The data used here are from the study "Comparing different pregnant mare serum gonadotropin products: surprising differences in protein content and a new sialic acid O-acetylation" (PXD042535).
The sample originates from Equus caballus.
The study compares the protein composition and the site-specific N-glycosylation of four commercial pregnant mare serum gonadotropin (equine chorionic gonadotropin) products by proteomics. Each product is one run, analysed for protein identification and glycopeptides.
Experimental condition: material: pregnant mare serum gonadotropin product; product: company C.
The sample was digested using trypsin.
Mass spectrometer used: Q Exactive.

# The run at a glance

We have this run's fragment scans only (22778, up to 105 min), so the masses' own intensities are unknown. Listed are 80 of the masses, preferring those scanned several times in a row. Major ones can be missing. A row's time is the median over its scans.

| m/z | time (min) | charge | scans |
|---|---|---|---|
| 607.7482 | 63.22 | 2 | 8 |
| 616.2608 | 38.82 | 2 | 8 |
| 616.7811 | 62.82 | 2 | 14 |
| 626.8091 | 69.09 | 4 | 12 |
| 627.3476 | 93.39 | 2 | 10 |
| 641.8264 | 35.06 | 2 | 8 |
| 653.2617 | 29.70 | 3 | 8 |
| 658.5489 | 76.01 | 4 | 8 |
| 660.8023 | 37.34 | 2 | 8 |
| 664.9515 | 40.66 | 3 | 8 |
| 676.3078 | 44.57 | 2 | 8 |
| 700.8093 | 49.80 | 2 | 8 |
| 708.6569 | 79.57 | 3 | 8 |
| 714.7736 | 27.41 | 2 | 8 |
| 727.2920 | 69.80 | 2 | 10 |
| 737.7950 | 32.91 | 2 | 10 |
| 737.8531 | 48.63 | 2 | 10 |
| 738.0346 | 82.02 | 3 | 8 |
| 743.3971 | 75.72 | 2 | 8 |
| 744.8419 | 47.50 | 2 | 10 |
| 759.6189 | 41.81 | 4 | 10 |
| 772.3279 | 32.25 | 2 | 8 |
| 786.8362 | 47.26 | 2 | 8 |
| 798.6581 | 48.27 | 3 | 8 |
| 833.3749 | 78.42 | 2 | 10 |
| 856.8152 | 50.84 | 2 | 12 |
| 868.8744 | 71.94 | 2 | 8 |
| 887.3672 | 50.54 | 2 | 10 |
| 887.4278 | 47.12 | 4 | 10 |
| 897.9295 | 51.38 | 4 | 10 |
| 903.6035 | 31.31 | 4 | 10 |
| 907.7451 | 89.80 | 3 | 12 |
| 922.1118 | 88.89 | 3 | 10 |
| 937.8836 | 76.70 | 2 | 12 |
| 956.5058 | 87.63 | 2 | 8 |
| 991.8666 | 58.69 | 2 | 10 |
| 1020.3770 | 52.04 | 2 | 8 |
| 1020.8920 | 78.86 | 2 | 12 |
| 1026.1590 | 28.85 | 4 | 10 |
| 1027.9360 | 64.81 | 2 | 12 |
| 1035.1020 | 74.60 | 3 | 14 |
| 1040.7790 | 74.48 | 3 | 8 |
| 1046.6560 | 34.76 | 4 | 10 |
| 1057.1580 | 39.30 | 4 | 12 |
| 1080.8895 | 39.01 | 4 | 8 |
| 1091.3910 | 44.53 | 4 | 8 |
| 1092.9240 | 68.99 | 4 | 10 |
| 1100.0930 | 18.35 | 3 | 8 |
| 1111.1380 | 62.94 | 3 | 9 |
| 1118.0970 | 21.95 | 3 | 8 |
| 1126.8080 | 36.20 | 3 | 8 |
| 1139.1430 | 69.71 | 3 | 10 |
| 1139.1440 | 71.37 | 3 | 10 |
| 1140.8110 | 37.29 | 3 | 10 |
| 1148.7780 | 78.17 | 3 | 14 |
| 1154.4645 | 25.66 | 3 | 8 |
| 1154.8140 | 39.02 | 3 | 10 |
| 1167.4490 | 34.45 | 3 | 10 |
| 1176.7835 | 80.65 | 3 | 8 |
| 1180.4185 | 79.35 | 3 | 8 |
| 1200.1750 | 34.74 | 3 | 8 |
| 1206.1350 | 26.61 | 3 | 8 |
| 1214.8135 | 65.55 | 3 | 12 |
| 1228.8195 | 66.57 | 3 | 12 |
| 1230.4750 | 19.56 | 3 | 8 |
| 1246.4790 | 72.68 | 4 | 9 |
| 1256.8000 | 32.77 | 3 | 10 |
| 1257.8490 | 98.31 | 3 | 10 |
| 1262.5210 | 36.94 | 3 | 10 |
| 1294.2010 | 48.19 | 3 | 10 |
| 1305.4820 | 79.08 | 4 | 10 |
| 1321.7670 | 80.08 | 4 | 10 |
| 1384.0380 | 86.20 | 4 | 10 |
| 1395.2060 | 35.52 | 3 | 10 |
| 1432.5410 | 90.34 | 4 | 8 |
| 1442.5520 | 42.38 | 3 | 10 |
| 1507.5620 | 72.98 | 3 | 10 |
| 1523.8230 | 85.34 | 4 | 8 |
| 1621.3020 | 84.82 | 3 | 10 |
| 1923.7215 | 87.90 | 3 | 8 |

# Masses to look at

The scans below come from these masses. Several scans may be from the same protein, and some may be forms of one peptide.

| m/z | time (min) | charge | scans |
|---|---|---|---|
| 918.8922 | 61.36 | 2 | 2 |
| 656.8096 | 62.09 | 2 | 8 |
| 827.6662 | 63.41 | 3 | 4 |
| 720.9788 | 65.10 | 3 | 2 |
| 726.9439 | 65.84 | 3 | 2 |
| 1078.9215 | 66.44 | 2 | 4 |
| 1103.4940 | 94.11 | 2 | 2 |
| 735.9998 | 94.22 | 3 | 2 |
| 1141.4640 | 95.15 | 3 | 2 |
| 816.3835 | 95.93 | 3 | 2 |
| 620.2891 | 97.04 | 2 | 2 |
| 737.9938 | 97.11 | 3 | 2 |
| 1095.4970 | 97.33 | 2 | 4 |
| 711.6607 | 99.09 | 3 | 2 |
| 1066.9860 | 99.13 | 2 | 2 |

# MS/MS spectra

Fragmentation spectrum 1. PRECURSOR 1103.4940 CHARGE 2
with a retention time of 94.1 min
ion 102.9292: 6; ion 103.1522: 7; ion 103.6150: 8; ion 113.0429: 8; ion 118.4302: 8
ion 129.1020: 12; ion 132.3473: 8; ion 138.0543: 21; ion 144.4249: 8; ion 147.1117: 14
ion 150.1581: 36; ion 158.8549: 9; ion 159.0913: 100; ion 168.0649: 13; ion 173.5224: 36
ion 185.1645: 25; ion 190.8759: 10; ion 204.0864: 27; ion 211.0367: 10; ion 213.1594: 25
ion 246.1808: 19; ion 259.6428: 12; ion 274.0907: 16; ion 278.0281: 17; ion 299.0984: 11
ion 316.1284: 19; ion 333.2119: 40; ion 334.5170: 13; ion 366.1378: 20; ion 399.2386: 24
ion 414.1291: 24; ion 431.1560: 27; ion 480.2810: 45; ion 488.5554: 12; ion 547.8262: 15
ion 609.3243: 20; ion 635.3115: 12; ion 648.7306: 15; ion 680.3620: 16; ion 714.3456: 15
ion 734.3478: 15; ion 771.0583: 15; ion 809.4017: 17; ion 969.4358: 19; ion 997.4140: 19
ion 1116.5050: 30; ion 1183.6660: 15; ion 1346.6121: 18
Plausible peptides:
#1 LVWEDAM[+15.9949]TQFC[+57.0215]EAEFSVK (prob. 99%)
Fragment annotation: 129.10 is y1-H2O; 147.11 is y1; 159.09 is imm. W; 185.16 is a2; 213.16 is b2; 246.18 is y2; 316.13 is internal WE; 333.21 is y3; 399.24 is b3; 431.16 is internal WED; 480.28 is y4; 609.32 is y5; 680.36 is y6; 714.35 is b6; 809.40 is y7; 969.44 is y8; 997.41 is y16++; 1116.51 is y9

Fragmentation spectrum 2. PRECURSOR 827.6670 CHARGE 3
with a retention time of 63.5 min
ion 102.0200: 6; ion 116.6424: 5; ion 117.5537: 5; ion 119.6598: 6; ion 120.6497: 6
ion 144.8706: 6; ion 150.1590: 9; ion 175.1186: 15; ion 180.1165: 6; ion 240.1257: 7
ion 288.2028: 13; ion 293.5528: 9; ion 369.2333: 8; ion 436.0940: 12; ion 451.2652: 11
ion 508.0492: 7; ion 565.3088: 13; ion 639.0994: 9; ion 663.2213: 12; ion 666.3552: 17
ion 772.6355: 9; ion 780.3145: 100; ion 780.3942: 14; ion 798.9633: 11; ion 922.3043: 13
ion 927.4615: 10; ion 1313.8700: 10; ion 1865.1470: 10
Plausible peptides:
#1 C[+57.0215]C[+57.0215]DLNSGDEQTNC[+57.0215]FNTNYLR (prob. 99%)
Fragment annotation: 175.12 is y1; 288.20 is y2; 436.09 is b3; 451.27 is y3; 565.31 is y4; 663.22 is b5; 666.36 is y5; 780.39 is y6; 922.30 is b8; 927.46 is y7

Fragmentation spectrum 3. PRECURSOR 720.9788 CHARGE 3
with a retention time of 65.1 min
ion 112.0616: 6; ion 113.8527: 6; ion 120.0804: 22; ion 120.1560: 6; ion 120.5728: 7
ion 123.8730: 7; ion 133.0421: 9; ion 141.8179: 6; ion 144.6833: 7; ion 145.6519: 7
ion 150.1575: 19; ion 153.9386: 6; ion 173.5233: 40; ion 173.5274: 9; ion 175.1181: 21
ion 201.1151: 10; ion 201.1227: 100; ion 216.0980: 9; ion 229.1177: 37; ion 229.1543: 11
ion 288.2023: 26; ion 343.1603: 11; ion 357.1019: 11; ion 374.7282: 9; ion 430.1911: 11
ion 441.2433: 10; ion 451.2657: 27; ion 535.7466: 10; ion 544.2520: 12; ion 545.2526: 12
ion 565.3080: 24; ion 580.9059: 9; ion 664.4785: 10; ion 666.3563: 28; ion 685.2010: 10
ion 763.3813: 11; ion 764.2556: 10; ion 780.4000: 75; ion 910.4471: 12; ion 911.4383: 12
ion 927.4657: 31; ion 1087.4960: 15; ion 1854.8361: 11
Against scan 2, the neutral mass is about 320.06 Da lighter. Recurring here: that scan's y1, y2, y3, y4, y5, y6 and y7. Moved by the same mass: scan 2's b5 to 343.16 (b3 here).
Plausible peptides:
#1 DLNSGDEQTNC[+57.0215]FNTNYLR (prob. 99%)
Fragment annotation: 120.08 is imm. F; 133.04 is imm. C(cam); 175.12 is y1; 201.12 is a2; 216.10 is internal TN; 229.12 is b2; 288.20 is y2; 343.16 is b3; 430.19 is b4; 451.27 is y3; 544.25 is y8++; 565.31 is y4; 666.36 is y5; 780.40 is y6; 910.45 is y7-NH3; 927.47 is y7; 1087.50 is y8

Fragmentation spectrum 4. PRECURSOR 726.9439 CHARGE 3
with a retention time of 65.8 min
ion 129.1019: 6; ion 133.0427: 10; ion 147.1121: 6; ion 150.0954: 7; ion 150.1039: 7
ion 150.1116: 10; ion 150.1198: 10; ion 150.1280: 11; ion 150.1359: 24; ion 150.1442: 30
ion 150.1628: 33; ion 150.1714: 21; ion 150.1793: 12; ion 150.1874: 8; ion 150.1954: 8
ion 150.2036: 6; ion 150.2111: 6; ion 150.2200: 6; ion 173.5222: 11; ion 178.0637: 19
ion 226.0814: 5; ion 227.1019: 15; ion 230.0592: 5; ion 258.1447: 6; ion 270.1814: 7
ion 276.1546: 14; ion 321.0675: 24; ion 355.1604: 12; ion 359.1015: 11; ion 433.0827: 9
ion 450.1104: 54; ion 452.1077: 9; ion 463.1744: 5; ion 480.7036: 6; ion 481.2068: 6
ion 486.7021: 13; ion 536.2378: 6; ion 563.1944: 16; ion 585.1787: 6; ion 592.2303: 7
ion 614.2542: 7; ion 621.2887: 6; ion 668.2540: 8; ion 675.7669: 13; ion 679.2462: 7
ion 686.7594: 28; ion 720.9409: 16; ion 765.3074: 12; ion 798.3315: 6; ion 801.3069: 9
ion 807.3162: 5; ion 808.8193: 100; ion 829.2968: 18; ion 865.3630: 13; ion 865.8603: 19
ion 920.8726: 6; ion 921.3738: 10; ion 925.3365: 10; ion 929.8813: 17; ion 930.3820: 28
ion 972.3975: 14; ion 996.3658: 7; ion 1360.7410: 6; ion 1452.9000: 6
Plausible peptides:
#1 C[+57.0215]C[+57.0215]ELPFPEQAC[+57.0215]C[+57.0215]AEEEK plus a sodium ion in place of a proton (+21.982 Da), site not determined (prob. 90%)
Fragment annotation: 129.10 is y1-H2O; 133.04 is a1; 147.11 is y1; 258.14 is y2-H2O; 276.15 is y2; 321.07 is b2; 450.11 is b3; 463.17 is y7++; 563.19 is b4; 686.76 is y11++; 720.94 is precursor-H2O+++; 765.31 is y6; 807.32 is b6; 808.82 is y13++; 865.36 is y14++; 865.86 is y14++ M+1; 920.87 is y15-H2O++; 921.37 is y15-NH3++; 925.34 is y7; 929.88 is y15++; 930.38 is y15++ M+1; 996.37 is y8

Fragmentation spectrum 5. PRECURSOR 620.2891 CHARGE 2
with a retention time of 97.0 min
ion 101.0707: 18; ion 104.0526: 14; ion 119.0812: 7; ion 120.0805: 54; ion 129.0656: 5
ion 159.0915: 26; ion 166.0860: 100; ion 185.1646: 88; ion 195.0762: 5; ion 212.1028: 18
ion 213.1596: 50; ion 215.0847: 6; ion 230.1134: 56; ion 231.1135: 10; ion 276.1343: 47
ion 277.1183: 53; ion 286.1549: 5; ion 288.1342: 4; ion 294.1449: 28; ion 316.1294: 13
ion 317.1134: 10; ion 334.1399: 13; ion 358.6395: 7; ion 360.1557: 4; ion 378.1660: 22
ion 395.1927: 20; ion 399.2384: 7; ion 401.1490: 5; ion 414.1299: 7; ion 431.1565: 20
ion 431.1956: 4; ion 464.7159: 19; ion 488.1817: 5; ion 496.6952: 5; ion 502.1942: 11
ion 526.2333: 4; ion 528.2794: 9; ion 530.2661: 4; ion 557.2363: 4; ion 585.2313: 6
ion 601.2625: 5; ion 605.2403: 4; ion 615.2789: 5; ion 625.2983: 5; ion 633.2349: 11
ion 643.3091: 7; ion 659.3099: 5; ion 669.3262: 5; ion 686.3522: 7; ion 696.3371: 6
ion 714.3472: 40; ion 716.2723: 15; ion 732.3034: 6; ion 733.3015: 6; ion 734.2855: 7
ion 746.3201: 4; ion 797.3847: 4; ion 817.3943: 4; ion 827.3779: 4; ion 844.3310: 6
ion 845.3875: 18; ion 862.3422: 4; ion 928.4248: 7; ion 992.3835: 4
Compared with scan 1, this peptide measures about 966.41 Da lighter. The peaks in common include scan 1's b2, b3 and b6.
Plausible peptides:
#1 LVWEDAMTQF (prob. 99%)
Fragment annotation: 101.07 is imm. Q; 104.05 is imm. M; 120.08 is imm. F; 159.09 is imm. W; 166.09 is y1; 185.16 is a2; 212.10 is internal TQ-H2O; 213.16 is b2; 230.11 is internal TQ; 276.13 is y2-H2O; 277.12 is y2-NH3; 286.15 is internal VW; 288.13 is internal WE-CO; 294.14 is y2; 316.13 is internal WE; 378.17 is y3-NH3; 395.19 is y3; 399.24 is b3; 431.16 is internal WED; 502.19 is internal WEDA; 526.23 is y4; 528.28 is b4; 625.30 is b5-H2O; 643.31 is b5; 686.35 is a6; 696.34 is b6-H2O; 714.35 is b6; 817.39 is a7; 827.38 is b7-H2O; 845.39 is b7; 928.42 is b8-H2O

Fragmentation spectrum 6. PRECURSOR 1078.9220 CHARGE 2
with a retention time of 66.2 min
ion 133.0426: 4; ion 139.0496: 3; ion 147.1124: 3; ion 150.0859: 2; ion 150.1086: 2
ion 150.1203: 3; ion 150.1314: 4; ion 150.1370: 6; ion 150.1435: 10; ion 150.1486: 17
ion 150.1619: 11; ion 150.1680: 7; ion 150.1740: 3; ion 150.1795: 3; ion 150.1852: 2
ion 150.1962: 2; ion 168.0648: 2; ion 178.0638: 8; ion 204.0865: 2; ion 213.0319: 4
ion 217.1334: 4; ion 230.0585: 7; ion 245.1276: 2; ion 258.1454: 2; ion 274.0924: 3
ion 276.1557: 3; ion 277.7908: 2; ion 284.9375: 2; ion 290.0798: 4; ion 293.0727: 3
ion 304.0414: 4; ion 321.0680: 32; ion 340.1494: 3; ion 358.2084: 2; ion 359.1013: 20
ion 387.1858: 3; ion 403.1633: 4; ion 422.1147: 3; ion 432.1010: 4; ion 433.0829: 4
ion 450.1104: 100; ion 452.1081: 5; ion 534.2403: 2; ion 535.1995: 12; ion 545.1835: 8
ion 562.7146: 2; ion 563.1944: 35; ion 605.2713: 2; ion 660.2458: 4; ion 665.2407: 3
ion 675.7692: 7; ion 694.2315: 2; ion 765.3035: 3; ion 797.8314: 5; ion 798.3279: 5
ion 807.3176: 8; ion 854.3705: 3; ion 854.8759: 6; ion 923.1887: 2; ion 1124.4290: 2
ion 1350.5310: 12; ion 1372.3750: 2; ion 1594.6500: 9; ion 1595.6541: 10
Compared with scan 4, the neutral mass is about 21.98 Da lighter. Recurring here: scan 4's b2, b3, b4, b6, y1, y2 and y6. Shifted by that mass, divided by the ion's charge: scan 4's y11++ to 675.77, y13++ to 797.83, y14++ to 854.37.
Plausible peptides:
#1 C[+57.0215]C[+57.0215]ELPFPEQAC[+57.0215]C[+57.0215]AEEEK (prob. 99%)
Fragment annotation: 133.04 is a1; 147.11 is y1; 217.13 is internal PF-CO; 245.13 is internal PF; 258.15 is y2-H2O; 276.16 is y2; 290.08 is internal C[+57.0215]E; 293.07 is a2; 321.07 is b2; 387.19 is y3-H2O; 403.16 is internal C[+57.0215]EL; 422.11 is a3; 432.10 is b3-H2O; 450.11 is b3; 534.24 is y4; 535.20 is a4; 545.18 is b4-H2O; 562.71 is y9++; 563.19 is b4; 605.27 is y5; 660.25 is b5; 675.77 is y11++; 765.30 is y6; 797.83 is y13++; 798.33 is y13++ M+1; 807.32 is b6; 854.37 is y14++; 854.88 is y14++ M+1; 1124.43 is y9; 1350.53 is y11; 1594.65 is y13; 1595.65 is y13 M+1

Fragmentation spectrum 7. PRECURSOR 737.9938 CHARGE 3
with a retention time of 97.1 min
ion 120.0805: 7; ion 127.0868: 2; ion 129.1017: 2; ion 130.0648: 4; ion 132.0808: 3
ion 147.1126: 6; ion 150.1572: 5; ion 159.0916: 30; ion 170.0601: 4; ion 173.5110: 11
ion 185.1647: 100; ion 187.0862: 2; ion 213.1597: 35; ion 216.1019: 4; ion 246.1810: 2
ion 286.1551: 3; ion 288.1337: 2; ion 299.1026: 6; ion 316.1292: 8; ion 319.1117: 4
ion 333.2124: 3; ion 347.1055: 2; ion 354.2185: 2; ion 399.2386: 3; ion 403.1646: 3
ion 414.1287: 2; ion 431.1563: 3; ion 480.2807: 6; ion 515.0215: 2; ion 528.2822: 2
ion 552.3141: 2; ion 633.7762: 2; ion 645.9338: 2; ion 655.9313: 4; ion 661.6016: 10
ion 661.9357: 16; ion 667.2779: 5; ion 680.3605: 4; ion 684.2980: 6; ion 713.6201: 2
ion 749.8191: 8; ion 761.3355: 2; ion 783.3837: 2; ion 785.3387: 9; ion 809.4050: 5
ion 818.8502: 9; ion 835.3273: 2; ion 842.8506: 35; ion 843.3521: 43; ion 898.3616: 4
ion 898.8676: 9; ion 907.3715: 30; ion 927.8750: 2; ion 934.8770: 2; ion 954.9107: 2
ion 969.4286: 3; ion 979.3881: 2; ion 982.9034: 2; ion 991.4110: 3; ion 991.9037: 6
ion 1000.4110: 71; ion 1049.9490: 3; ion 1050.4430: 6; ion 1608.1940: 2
Plausible peptides: no reliable match

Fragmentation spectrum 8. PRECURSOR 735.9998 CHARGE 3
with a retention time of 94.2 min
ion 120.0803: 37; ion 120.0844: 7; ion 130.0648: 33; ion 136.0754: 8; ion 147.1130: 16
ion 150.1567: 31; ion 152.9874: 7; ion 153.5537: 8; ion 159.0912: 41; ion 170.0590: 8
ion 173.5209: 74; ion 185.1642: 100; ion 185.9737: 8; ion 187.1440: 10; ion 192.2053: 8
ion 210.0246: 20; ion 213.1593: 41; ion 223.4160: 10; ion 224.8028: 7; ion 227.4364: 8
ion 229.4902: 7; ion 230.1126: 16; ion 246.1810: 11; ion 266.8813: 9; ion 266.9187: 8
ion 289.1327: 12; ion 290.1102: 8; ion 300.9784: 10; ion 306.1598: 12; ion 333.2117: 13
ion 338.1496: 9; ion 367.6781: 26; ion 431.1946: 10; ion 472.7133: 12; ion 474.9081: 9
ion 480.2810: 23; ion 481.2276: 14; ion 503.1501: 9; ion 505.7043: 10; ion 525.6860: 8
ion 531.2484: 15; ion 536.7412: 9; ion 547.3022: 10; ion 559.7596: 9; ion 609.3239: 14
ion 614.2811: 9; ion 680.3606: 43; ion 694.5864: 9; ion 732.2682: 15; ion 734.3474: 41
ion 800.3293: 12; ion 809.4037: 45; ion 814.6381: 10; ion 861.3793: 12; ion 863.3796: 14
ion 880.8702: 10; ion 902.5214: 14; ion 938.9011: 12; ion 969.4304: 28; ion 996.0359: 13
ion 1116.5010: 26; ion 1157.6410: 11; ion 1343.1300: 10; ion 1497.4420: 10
The same neutral mass as scan 1, in a different charge state and at about the same time. The peaks in common include scan 1's y2, y3, y4, y5, y6, y7, y8 and y9.
Plausible peptides:
#1 LVWEDAM[+15.9949]TQFC[+57.0215]EAEFSVK (prob. 98%)
Fragment annotation: 120.08 is imm. F; 147.11 is y1; 159.09 is imm. W; 185.16 is a2; 213.16 is b2; 230.11 is internal TQ; 246.18 is y2; 333.21 is y3; 480.28 is y4; 609.32 is y5; 680.36 is y6; 809.40 is y7; 861.38 is b7; 969.43 is y8; 1116.50 is y9

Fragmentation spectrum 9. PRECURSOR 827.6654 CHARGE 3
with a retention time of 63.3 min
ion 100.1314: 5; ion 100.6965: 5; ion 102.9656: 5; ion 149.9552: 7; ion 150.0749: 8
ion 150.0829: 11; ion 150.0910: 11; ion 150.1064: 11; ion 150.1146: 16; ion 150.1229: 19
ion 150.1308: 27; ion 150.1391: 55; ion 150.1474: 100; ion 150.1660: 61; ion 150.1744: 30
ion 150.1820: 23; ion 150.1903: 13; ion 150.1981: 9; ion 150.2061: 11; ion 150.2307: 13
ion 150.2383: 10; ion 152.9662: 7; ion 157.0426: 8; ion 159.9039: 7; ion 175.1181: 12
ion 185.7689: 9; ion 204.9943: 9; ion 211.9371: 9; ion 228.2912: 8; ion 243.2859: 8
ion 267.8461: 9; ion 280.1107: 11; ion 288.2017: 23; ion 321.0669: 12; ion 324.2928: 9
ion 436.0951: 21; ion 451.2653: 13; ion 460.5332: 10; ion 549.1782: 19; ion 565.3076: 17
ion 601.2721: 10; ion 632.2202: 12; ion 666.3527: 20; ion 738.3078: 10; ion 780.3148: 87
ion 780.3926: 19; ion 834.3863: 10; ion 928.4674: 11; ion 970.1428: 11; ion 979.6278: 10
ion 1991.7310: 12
Same precursor as scan 2 and at about the same time. Shared peaks include that scan's b3, y1, y2, y3, y4, y5 and y6.
Plausible peptides:
#1 C[+57.0215]C[+57.0215]DLNSGDEQTNC[+57.0215]FNTNYLR (prob. 99%)
Fragment annotation: 175.12 is y1; 288.20 is y2; 321.07 is b2; 436.10 is b3; 451.27 is y3; 549.18 is b4; 565.31 is y4; 601.27 is y9++; 666.35 is y5; 780.39 is y6

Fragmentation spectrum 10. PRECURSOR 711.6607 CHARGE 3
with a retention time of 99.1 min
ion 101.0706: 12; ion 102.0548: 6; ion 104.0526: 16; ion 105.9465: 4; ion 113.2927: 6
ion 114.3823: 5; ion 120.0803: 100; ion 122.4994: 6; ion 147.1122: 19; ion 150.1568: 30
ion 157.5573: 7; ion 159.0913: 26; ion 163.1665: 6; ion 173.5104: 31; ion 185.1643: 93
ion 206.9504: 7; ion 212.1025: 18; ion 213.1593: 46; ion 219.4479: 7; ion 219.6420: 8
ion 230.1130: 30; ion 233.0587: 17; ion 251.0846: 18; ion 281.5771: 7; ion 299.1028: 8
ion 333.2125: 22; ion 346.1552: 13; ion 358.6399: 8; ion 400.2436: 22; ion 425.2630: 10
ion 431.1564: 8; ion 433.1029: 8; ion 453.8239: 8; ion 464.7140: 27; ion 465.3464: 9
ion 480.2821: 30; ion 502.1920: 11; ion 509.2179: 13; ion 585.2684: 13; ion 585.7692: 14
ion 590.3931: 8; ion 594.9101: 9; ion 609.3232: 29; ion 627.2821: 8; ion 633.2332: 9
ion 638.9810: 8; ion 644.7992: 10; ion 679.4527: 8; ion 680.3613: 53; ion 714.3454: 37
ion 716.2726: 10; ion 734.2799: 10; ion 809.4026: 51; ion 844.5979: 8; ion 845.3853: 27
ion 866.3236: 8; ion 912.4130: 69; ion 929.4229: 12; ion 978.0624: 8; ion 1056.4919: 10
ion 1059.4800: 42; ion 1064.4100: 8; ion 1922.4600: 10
Relative to scan 1, the neutral mass is about 73.01 Da lighter. Recurring here: that scan's b2, b6, y1, y3, y4, y5, y6 and y7.
Plausible peptides:
#1 LVWEDAMTQFCEAEFSVK (prob. 99%)
Fragment annotation: 101.07 is imm. Q; 102.05 is imm. E; 104.05 is imm. M; 120.08 is imm. F; 147.11 is y1; 159.09 is imm. W; 185.16 is a2; 212.10 is internal TQ-H2O; 213.16 is b2; 230.11 is internal TQ; 233.06 is internal CE; 251.08 is internal FC; 333.21 is y3; 431.16 is internal WED; 480.28 is y4; 502.19 is internal WEDA; 585.27 is y10-H2O++; 585.77 is y10-H2O++ M+1; 609.32 is y5; 644.80 is y11++; 680.36 is y6; 714.35 is b6; 809.40 is y7; 845.39 is b7; 912.41 is y8; 1059.48 is y9

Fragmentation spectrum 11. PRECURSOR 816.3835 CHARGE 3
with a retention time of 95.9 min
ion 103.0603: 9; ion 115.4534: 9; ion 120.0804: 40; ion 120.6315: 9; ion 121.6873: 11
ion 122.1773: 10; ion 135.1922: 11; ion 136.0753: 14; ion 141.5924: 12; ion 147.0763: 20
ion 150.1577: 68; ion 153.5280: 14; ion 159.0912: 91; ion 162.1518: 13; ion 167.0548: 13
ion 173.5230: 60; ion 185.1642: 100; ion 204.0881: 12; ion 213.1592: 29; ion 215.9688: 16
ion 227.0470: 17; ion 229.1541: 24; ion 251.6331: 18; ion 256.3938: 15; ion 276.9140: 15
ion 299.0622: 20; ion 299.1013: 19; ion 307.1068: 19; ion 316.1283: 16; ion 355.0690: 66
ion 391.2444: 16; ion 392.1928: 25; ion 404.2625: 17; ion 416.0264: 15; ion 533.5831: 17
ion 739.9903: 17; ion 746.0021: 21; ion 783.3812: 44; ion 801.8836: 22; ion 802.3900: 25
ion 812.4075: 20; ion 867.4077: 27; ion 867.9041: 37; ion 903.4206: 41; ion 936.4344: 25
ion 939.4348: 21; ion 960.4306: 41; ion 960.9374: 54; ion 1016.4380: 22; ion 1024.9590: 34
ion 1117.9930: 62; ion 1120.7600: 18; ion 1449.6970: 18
Plausible peptides:
#1 LVWEDAMTQFC[+57.0215]EAEFSVKTR (prob. 90%)
Fragment annotation: 120.08 is imm. F; 159.09 is imm. W; 185.16 is a2; 213.16 is b2; 404.26 is y3; 801.88 is y13++; 802.39 is y13++ M+1; 867.41 is y14++; 867.90 is y14++ M+1; 960.43 is y16++; 960.94 is y16++ M+1; 1016.44 is y17-NH3++; 1024.96 is y17++; 1117.99 is y18++

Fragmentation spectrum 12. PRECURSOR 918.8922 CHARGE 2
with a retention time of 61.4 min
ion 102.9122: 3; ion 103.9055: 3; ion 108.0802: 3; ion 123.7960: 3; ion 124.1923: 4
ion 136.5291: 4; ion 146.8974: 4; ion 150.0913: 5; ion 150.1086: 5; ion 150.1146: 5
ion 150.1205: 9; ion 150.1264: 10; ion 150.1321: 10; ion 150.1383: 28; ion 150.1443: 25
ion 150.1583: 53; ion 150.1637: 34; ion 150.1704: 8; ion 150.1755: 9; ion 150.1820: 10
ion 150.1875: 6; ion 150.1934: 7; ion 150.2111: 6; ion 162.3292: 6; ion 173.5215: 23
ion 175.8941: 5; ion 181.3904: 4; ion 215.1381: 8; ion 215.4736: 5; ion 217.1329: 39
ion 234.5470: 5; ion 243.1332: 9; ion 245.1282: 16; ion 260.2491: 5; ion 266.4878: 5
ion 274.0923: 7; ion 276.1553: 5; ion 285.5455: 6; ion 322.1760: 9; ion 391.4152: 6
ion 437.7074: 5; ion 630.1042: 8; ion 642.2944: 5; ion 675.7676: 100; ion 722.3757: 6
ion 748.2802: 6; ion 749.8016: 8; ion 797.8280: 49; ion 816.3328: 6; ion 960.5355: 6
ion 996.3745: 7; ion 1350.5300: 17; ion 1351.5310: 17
Compared with scan 6, the neutral mass is about 320.06 Da lighter. Recurring here: that scan's y2, y11, y11++ and y13++. Shifted by that mass: scan 6's b4 to 243.13 (b2 here).
Plausible peptides:
#1 ELPFPEQAC[+57.0215]C[+57.0215]AEEEK (prob. 60%)
Fragment annotation: 215.14 is a2; 243.13 is b2; 276.16 is y2; 322.18 is b3-H2O; 675.77 is y11++; 748.28 is y6-NH3; 797.83 is y13++; 996.37 is y8; 1350.53 is y11; 1351.53 is y11 M+1

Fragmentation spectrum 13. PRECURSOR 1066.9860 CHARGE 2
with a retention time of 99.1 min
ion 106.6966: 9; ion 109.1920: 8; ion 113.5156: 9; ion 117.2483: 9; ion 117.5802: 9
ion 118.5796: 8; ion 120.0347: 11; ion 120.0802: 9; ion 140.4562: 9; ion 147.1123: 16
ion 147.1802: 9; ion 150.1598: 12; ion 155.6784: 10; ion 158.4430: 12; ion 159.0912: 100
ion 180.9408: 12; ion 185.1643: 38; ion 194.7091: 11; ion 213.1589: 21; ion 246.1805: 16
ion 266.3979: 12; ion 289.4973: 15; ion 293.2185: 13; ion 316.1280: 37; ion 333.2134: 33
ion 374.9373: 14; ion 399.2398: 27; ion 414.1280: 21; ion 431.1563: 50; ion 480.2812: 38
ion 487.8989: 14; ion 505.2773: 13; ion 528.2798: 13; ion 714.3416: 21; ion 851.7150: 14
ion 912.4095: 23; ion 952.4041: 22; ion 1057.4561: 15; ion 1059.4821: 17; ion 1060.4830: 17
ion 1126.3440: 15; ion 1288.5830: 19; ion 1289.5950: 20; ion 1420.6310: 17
Same neutral mass as scan 10, in a different charge state and at about the same time. The peaks in common include that scan's b2, b6, y1, y3, y4, y8 and y9.
Plausible peptides:
#1 LVWEDAMTQFCEAEFSVK (prob. 99%)
Fragment annotation: 120.08 is imm. F; 147.11 is y1; 159.09 is imm. W; 185.16 is a2; 213.16 is b2; 246.18 is y2; 316.13 is internal WE; 333.21 is y3; 399.24 is b3; 431.16 is internal WED; 480.28 is y4; 528.28 is b4; 714.34 is b6; 912.41 is y8; 1057.46 is b9-NH3; 1059.48 is y9; 1060.48 is y9 M+1; 1288.58 is y11; 1289.60 is y11 M+1

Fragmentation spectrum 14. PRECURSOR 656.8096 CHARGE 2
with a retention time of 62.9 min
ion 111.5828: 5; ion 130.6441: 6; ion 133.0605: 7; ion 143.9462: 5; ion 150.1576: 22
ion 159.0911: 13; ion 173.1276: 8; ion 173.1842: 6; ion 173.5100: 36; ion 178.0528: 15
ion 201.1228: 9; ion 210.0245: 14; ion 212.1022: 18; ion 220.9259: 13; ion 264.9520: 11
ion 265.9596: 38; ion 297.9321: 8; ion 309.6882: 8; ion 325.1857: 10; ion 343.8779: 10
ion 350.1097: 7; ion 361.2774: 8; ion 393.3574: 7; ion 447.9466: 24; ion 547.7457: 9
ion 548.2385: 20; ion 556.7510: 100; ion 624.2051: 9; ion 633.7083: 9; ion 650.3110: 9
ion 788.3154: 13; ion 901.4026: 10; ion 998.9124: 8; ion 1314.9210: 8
Plausible peptides:
#1 VTPNLMGHLC[+57.0215]GN (prob. 85%)
Fragment annotation: 133.06 is y1; 173.13 is a2; 201.12 is b2; 325.19 is internal PNL; 350.11 is y3; 548.24 is y10-NH3++; 556.75 is y10++; 650.31 is internal PNLMGH; 788.32 is y7; 901.40 is y8

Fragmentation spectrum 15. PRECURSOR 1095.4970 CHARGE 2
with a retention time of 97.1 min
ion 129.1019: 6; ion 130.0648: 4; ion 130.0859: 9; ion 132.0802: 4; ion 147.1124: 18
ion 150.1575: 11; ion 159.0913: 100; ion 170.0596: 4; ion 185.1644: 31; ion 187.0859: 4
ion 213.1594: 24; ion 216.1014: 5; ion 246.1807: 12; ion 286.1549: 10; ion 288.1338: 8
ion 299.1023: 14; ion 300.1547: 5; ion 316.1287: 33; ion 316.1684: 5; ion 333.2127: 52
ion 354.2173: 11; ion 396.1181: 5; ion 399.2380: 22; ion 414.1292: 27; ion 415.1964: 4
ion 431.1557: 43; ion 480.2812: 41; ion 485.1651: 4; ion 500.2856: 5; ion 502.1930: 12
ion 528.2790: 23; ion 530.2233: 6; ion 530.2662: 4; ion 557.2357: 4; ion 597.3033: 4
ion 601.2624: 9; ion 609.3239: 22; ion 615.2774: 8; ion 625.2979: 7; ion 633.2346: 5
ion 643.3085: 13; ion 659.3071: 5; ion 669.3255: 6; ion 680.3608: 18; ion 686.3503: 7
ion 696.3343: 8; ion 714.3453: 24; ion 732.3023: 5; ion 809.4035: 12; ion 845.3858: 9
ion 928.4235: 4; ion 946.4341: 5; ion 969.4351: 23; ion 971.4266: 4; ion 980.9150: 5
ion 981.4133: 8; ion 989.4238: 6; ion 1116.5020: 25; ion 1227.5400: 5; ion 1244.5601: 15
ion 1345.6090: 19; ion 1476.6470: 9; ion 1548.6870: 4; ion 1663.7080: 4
Compared with scan 10, the neutral mass is about 57.02 Da heavier. The peaks in common include that scan's b6, b7, y1, y3, y4, y5, y6 and y7. Shifted by that mass: scan 10's y8 to 969.44, y9 to 1116.50.
Plausible peptides:
#1 LVWEDAMTQFC[+57.0215]EAEFSVK (prob. 99%)
Fragment annotation: 129.10 is y1-H2O; 130.09 is y1-NH3; 147.11 is y1; 159.09 is imm. W; 185.16 is a2; 213.16 is b2; 246.18 is y2; 286.15 is internal VW; 288.13 is internal WE-CO; 316.13 is internal WE; 333.21 is y3; 399.24 is b3; 415.20 is internal VWE; 431.16 is internal WED; 480.28 is y4; 500.29 is a4; 502.19 is internal WEDA; 528.28 is b4; 530.22 is internal VWED; 609.32 is y5; 625.30 is b5-H2O; 643.31 is b5; 680.36 is y6; 686.35 is a6; 696.33 is b6-H2O; 714.35 is b6; 809.40 is y7; 845.39 is b7; 928.42 is b8-H2O; 946.43 is b8; 969.44 is y8; 980.92 is y16-NH3++; 981.41 is y16-NH3++ M+1; 989.42 is y16++; 1116.50 is y9; 1227.54 is y10-NH3; 1244.56 is y10; 1345.61 is y11; 1476.65 is y12

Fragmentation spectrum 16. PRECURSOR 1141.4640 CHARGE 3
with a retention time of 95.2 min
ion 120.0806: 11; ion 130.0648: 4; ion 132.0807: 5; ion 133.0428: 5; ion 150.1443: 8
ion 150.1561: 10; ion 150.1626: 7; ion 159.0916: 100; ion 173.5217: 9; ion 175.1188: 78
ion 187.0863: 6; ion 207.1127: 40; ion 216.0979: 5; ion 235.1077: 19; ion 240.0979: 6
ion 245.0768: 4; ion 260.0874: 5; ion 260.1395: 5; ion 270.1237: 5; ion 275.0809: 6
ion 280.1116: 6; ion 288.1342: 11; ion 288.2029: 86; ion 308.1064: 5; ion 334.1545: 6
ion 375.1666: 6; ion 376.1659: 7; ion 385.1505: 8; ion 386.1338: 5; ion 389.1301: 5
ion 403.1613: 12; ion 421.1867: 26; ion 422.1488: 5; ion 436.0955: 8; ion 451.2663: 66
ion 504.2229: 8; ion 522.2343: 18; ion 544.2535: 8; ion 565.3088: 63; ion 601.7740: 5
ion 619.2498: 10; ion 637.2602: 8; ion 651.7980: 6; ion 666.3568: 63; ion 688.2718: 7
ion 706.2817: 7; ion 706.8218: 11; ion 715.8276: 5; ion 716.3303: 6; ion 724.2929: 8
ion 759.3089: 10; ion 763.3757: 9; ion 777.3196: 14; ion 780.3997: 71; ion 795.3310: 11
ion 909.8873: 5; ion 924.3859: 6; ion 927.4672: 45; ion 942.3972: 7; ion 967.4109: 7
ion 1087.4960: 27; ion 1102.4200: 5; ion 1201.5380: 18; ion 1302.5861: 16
Against scan 2, this peptide measures about 941.39 Da heavier. Shared peaks include scan 2's y1, y2, y3, y4, y5, y6 and y7.
Plausible peptides:
#1 SFWTDSAFC[+57.0215]C[+57.0215]DLNSGDEQTNC[+57.0215]FNTNYLR (prob. 99%)
Fragment annotation: 120.08 is imm. F; 133.04 is imm. C(cam); 159.09 is imm. W; 175.12 is y1; 207.11 is a2; 216.10 is internal TN; 235.11 is b2; 245.08 is internal DE; 260.09 is internal SGD; 260.14 is internal WT-CO; 270.12 is internal WT-H2O; 275.08 is internal NC[+57.0215]; 280.11 is internal FC[+57.0215]-CO; 288.13 is internal WT; 288.20 is y2; 308.11 is internal FC[+57.0215]; 334.15 is internal FW; 385.15 is internal WTD-H2O; 389.13 is internal SGDE; 403.16 is internal WTD; 421.19 is b3; 422.15 is internal NC[+57.0215]F; 436.10 is internal C[+57.0215]C[+57.0215]D; 451.27 is y3; 504.22 is b4-H2O; 522.23 is b4; 544.25 is y8++; 565.31 is y4; 619.25 is b5-H2O; 637.26 is b5; 651.80 is y10++; 666.36 is y5; 706.28 is b6-H2O; 706.82 is y11-H2O++; 715.83 is y11++; 716.33 is y11++ M+1; 724.29 is b6; 763.38 is y6-NH3; 777.32 is b7-H2O; 780.40 is y6; 795.33 is b7; 909.89 is y15++; 924.39 is b8-H2O; 927.47 is y7; 942.40 is b8; 1087.50 is y8; 1102.42 is b9; 1201.54 is y9; 1302.59 is y10

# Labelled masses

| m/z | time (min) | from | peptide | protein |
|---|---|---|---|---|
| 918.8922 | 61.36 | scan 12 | ELPFPEQAC[+57.0215]C[+57.0215]AEEEK (uncertain) | ECM1, if the peptide is right |
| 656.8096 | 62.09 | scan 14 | VTPNLMGHLC[+57.0215]GN | ECM1 |
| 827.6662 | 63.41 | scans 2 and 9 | C[+57.0215]C[+57.0215]DLNSGDEQTNC[+57.0215]FNTNYLR | ECM1 |
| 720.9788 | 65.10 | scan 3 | DLNSGDEQTNC[+57.0215]FNTNYLR | ECM1 |
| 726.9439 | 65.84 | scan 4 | C[+57.0215]C[+57.0215]ELPFPEQAC[+57.0215]C[+57.0215]AEEEK with a sodium ion in place of a proton (+21.982 Da); the site is not settled | ECM1 |
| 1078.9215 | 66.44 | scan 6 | C[+57.0215]C[+57.0215]ELPFPEQAC[+57.0215]C[+57.0215]AEEEK | ECM1 |
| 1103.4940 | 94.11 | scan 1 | LVWEDAM[+15.9949]TQFC[+57.0215]EAEFSVK | ECM1 |
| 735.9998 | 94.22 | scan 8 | LVWEDAM[+15.9949]TQFC[+57.0215]EAEFSVK | ECM1 |
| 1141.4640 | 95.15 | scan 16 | SFWTDSAFC[+57.0215]C[+57.0215]DLNSGDEQTNC[+57.0215]FNTNYLR | ECM1 |
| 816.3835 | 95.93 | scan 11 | LVWEDAMTQFC[+57.0215]EAEFSVKTR | ECM1 |
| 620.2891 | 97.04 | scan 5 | LVWEDAMTQF | ECM1 |
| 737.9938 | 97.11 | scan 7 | unknown | - |
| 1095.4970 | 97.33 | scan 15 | LVWEDAMTQFC[+57.0215]EAEFSVK | ECM1 |
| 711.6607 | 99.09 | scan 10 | LVWEDAMTQFCEAEFSVK | ECM1 |
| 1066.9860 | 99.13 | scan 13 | LVWEDAMTQFCEAEFSVK | ECM1 |

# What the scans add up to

- Scans 1, 2, 3, 4, 5, 6, 8, 9, 10, 11, 13, 14, 15 and 16: 8 peptides of Extracellular matrix protein 1 (ECM1, F6QYS3). These scans cover residues 257-276, 439-450, 471-487 and 500-527 of its 562 residues. Scan 12 may belong here too.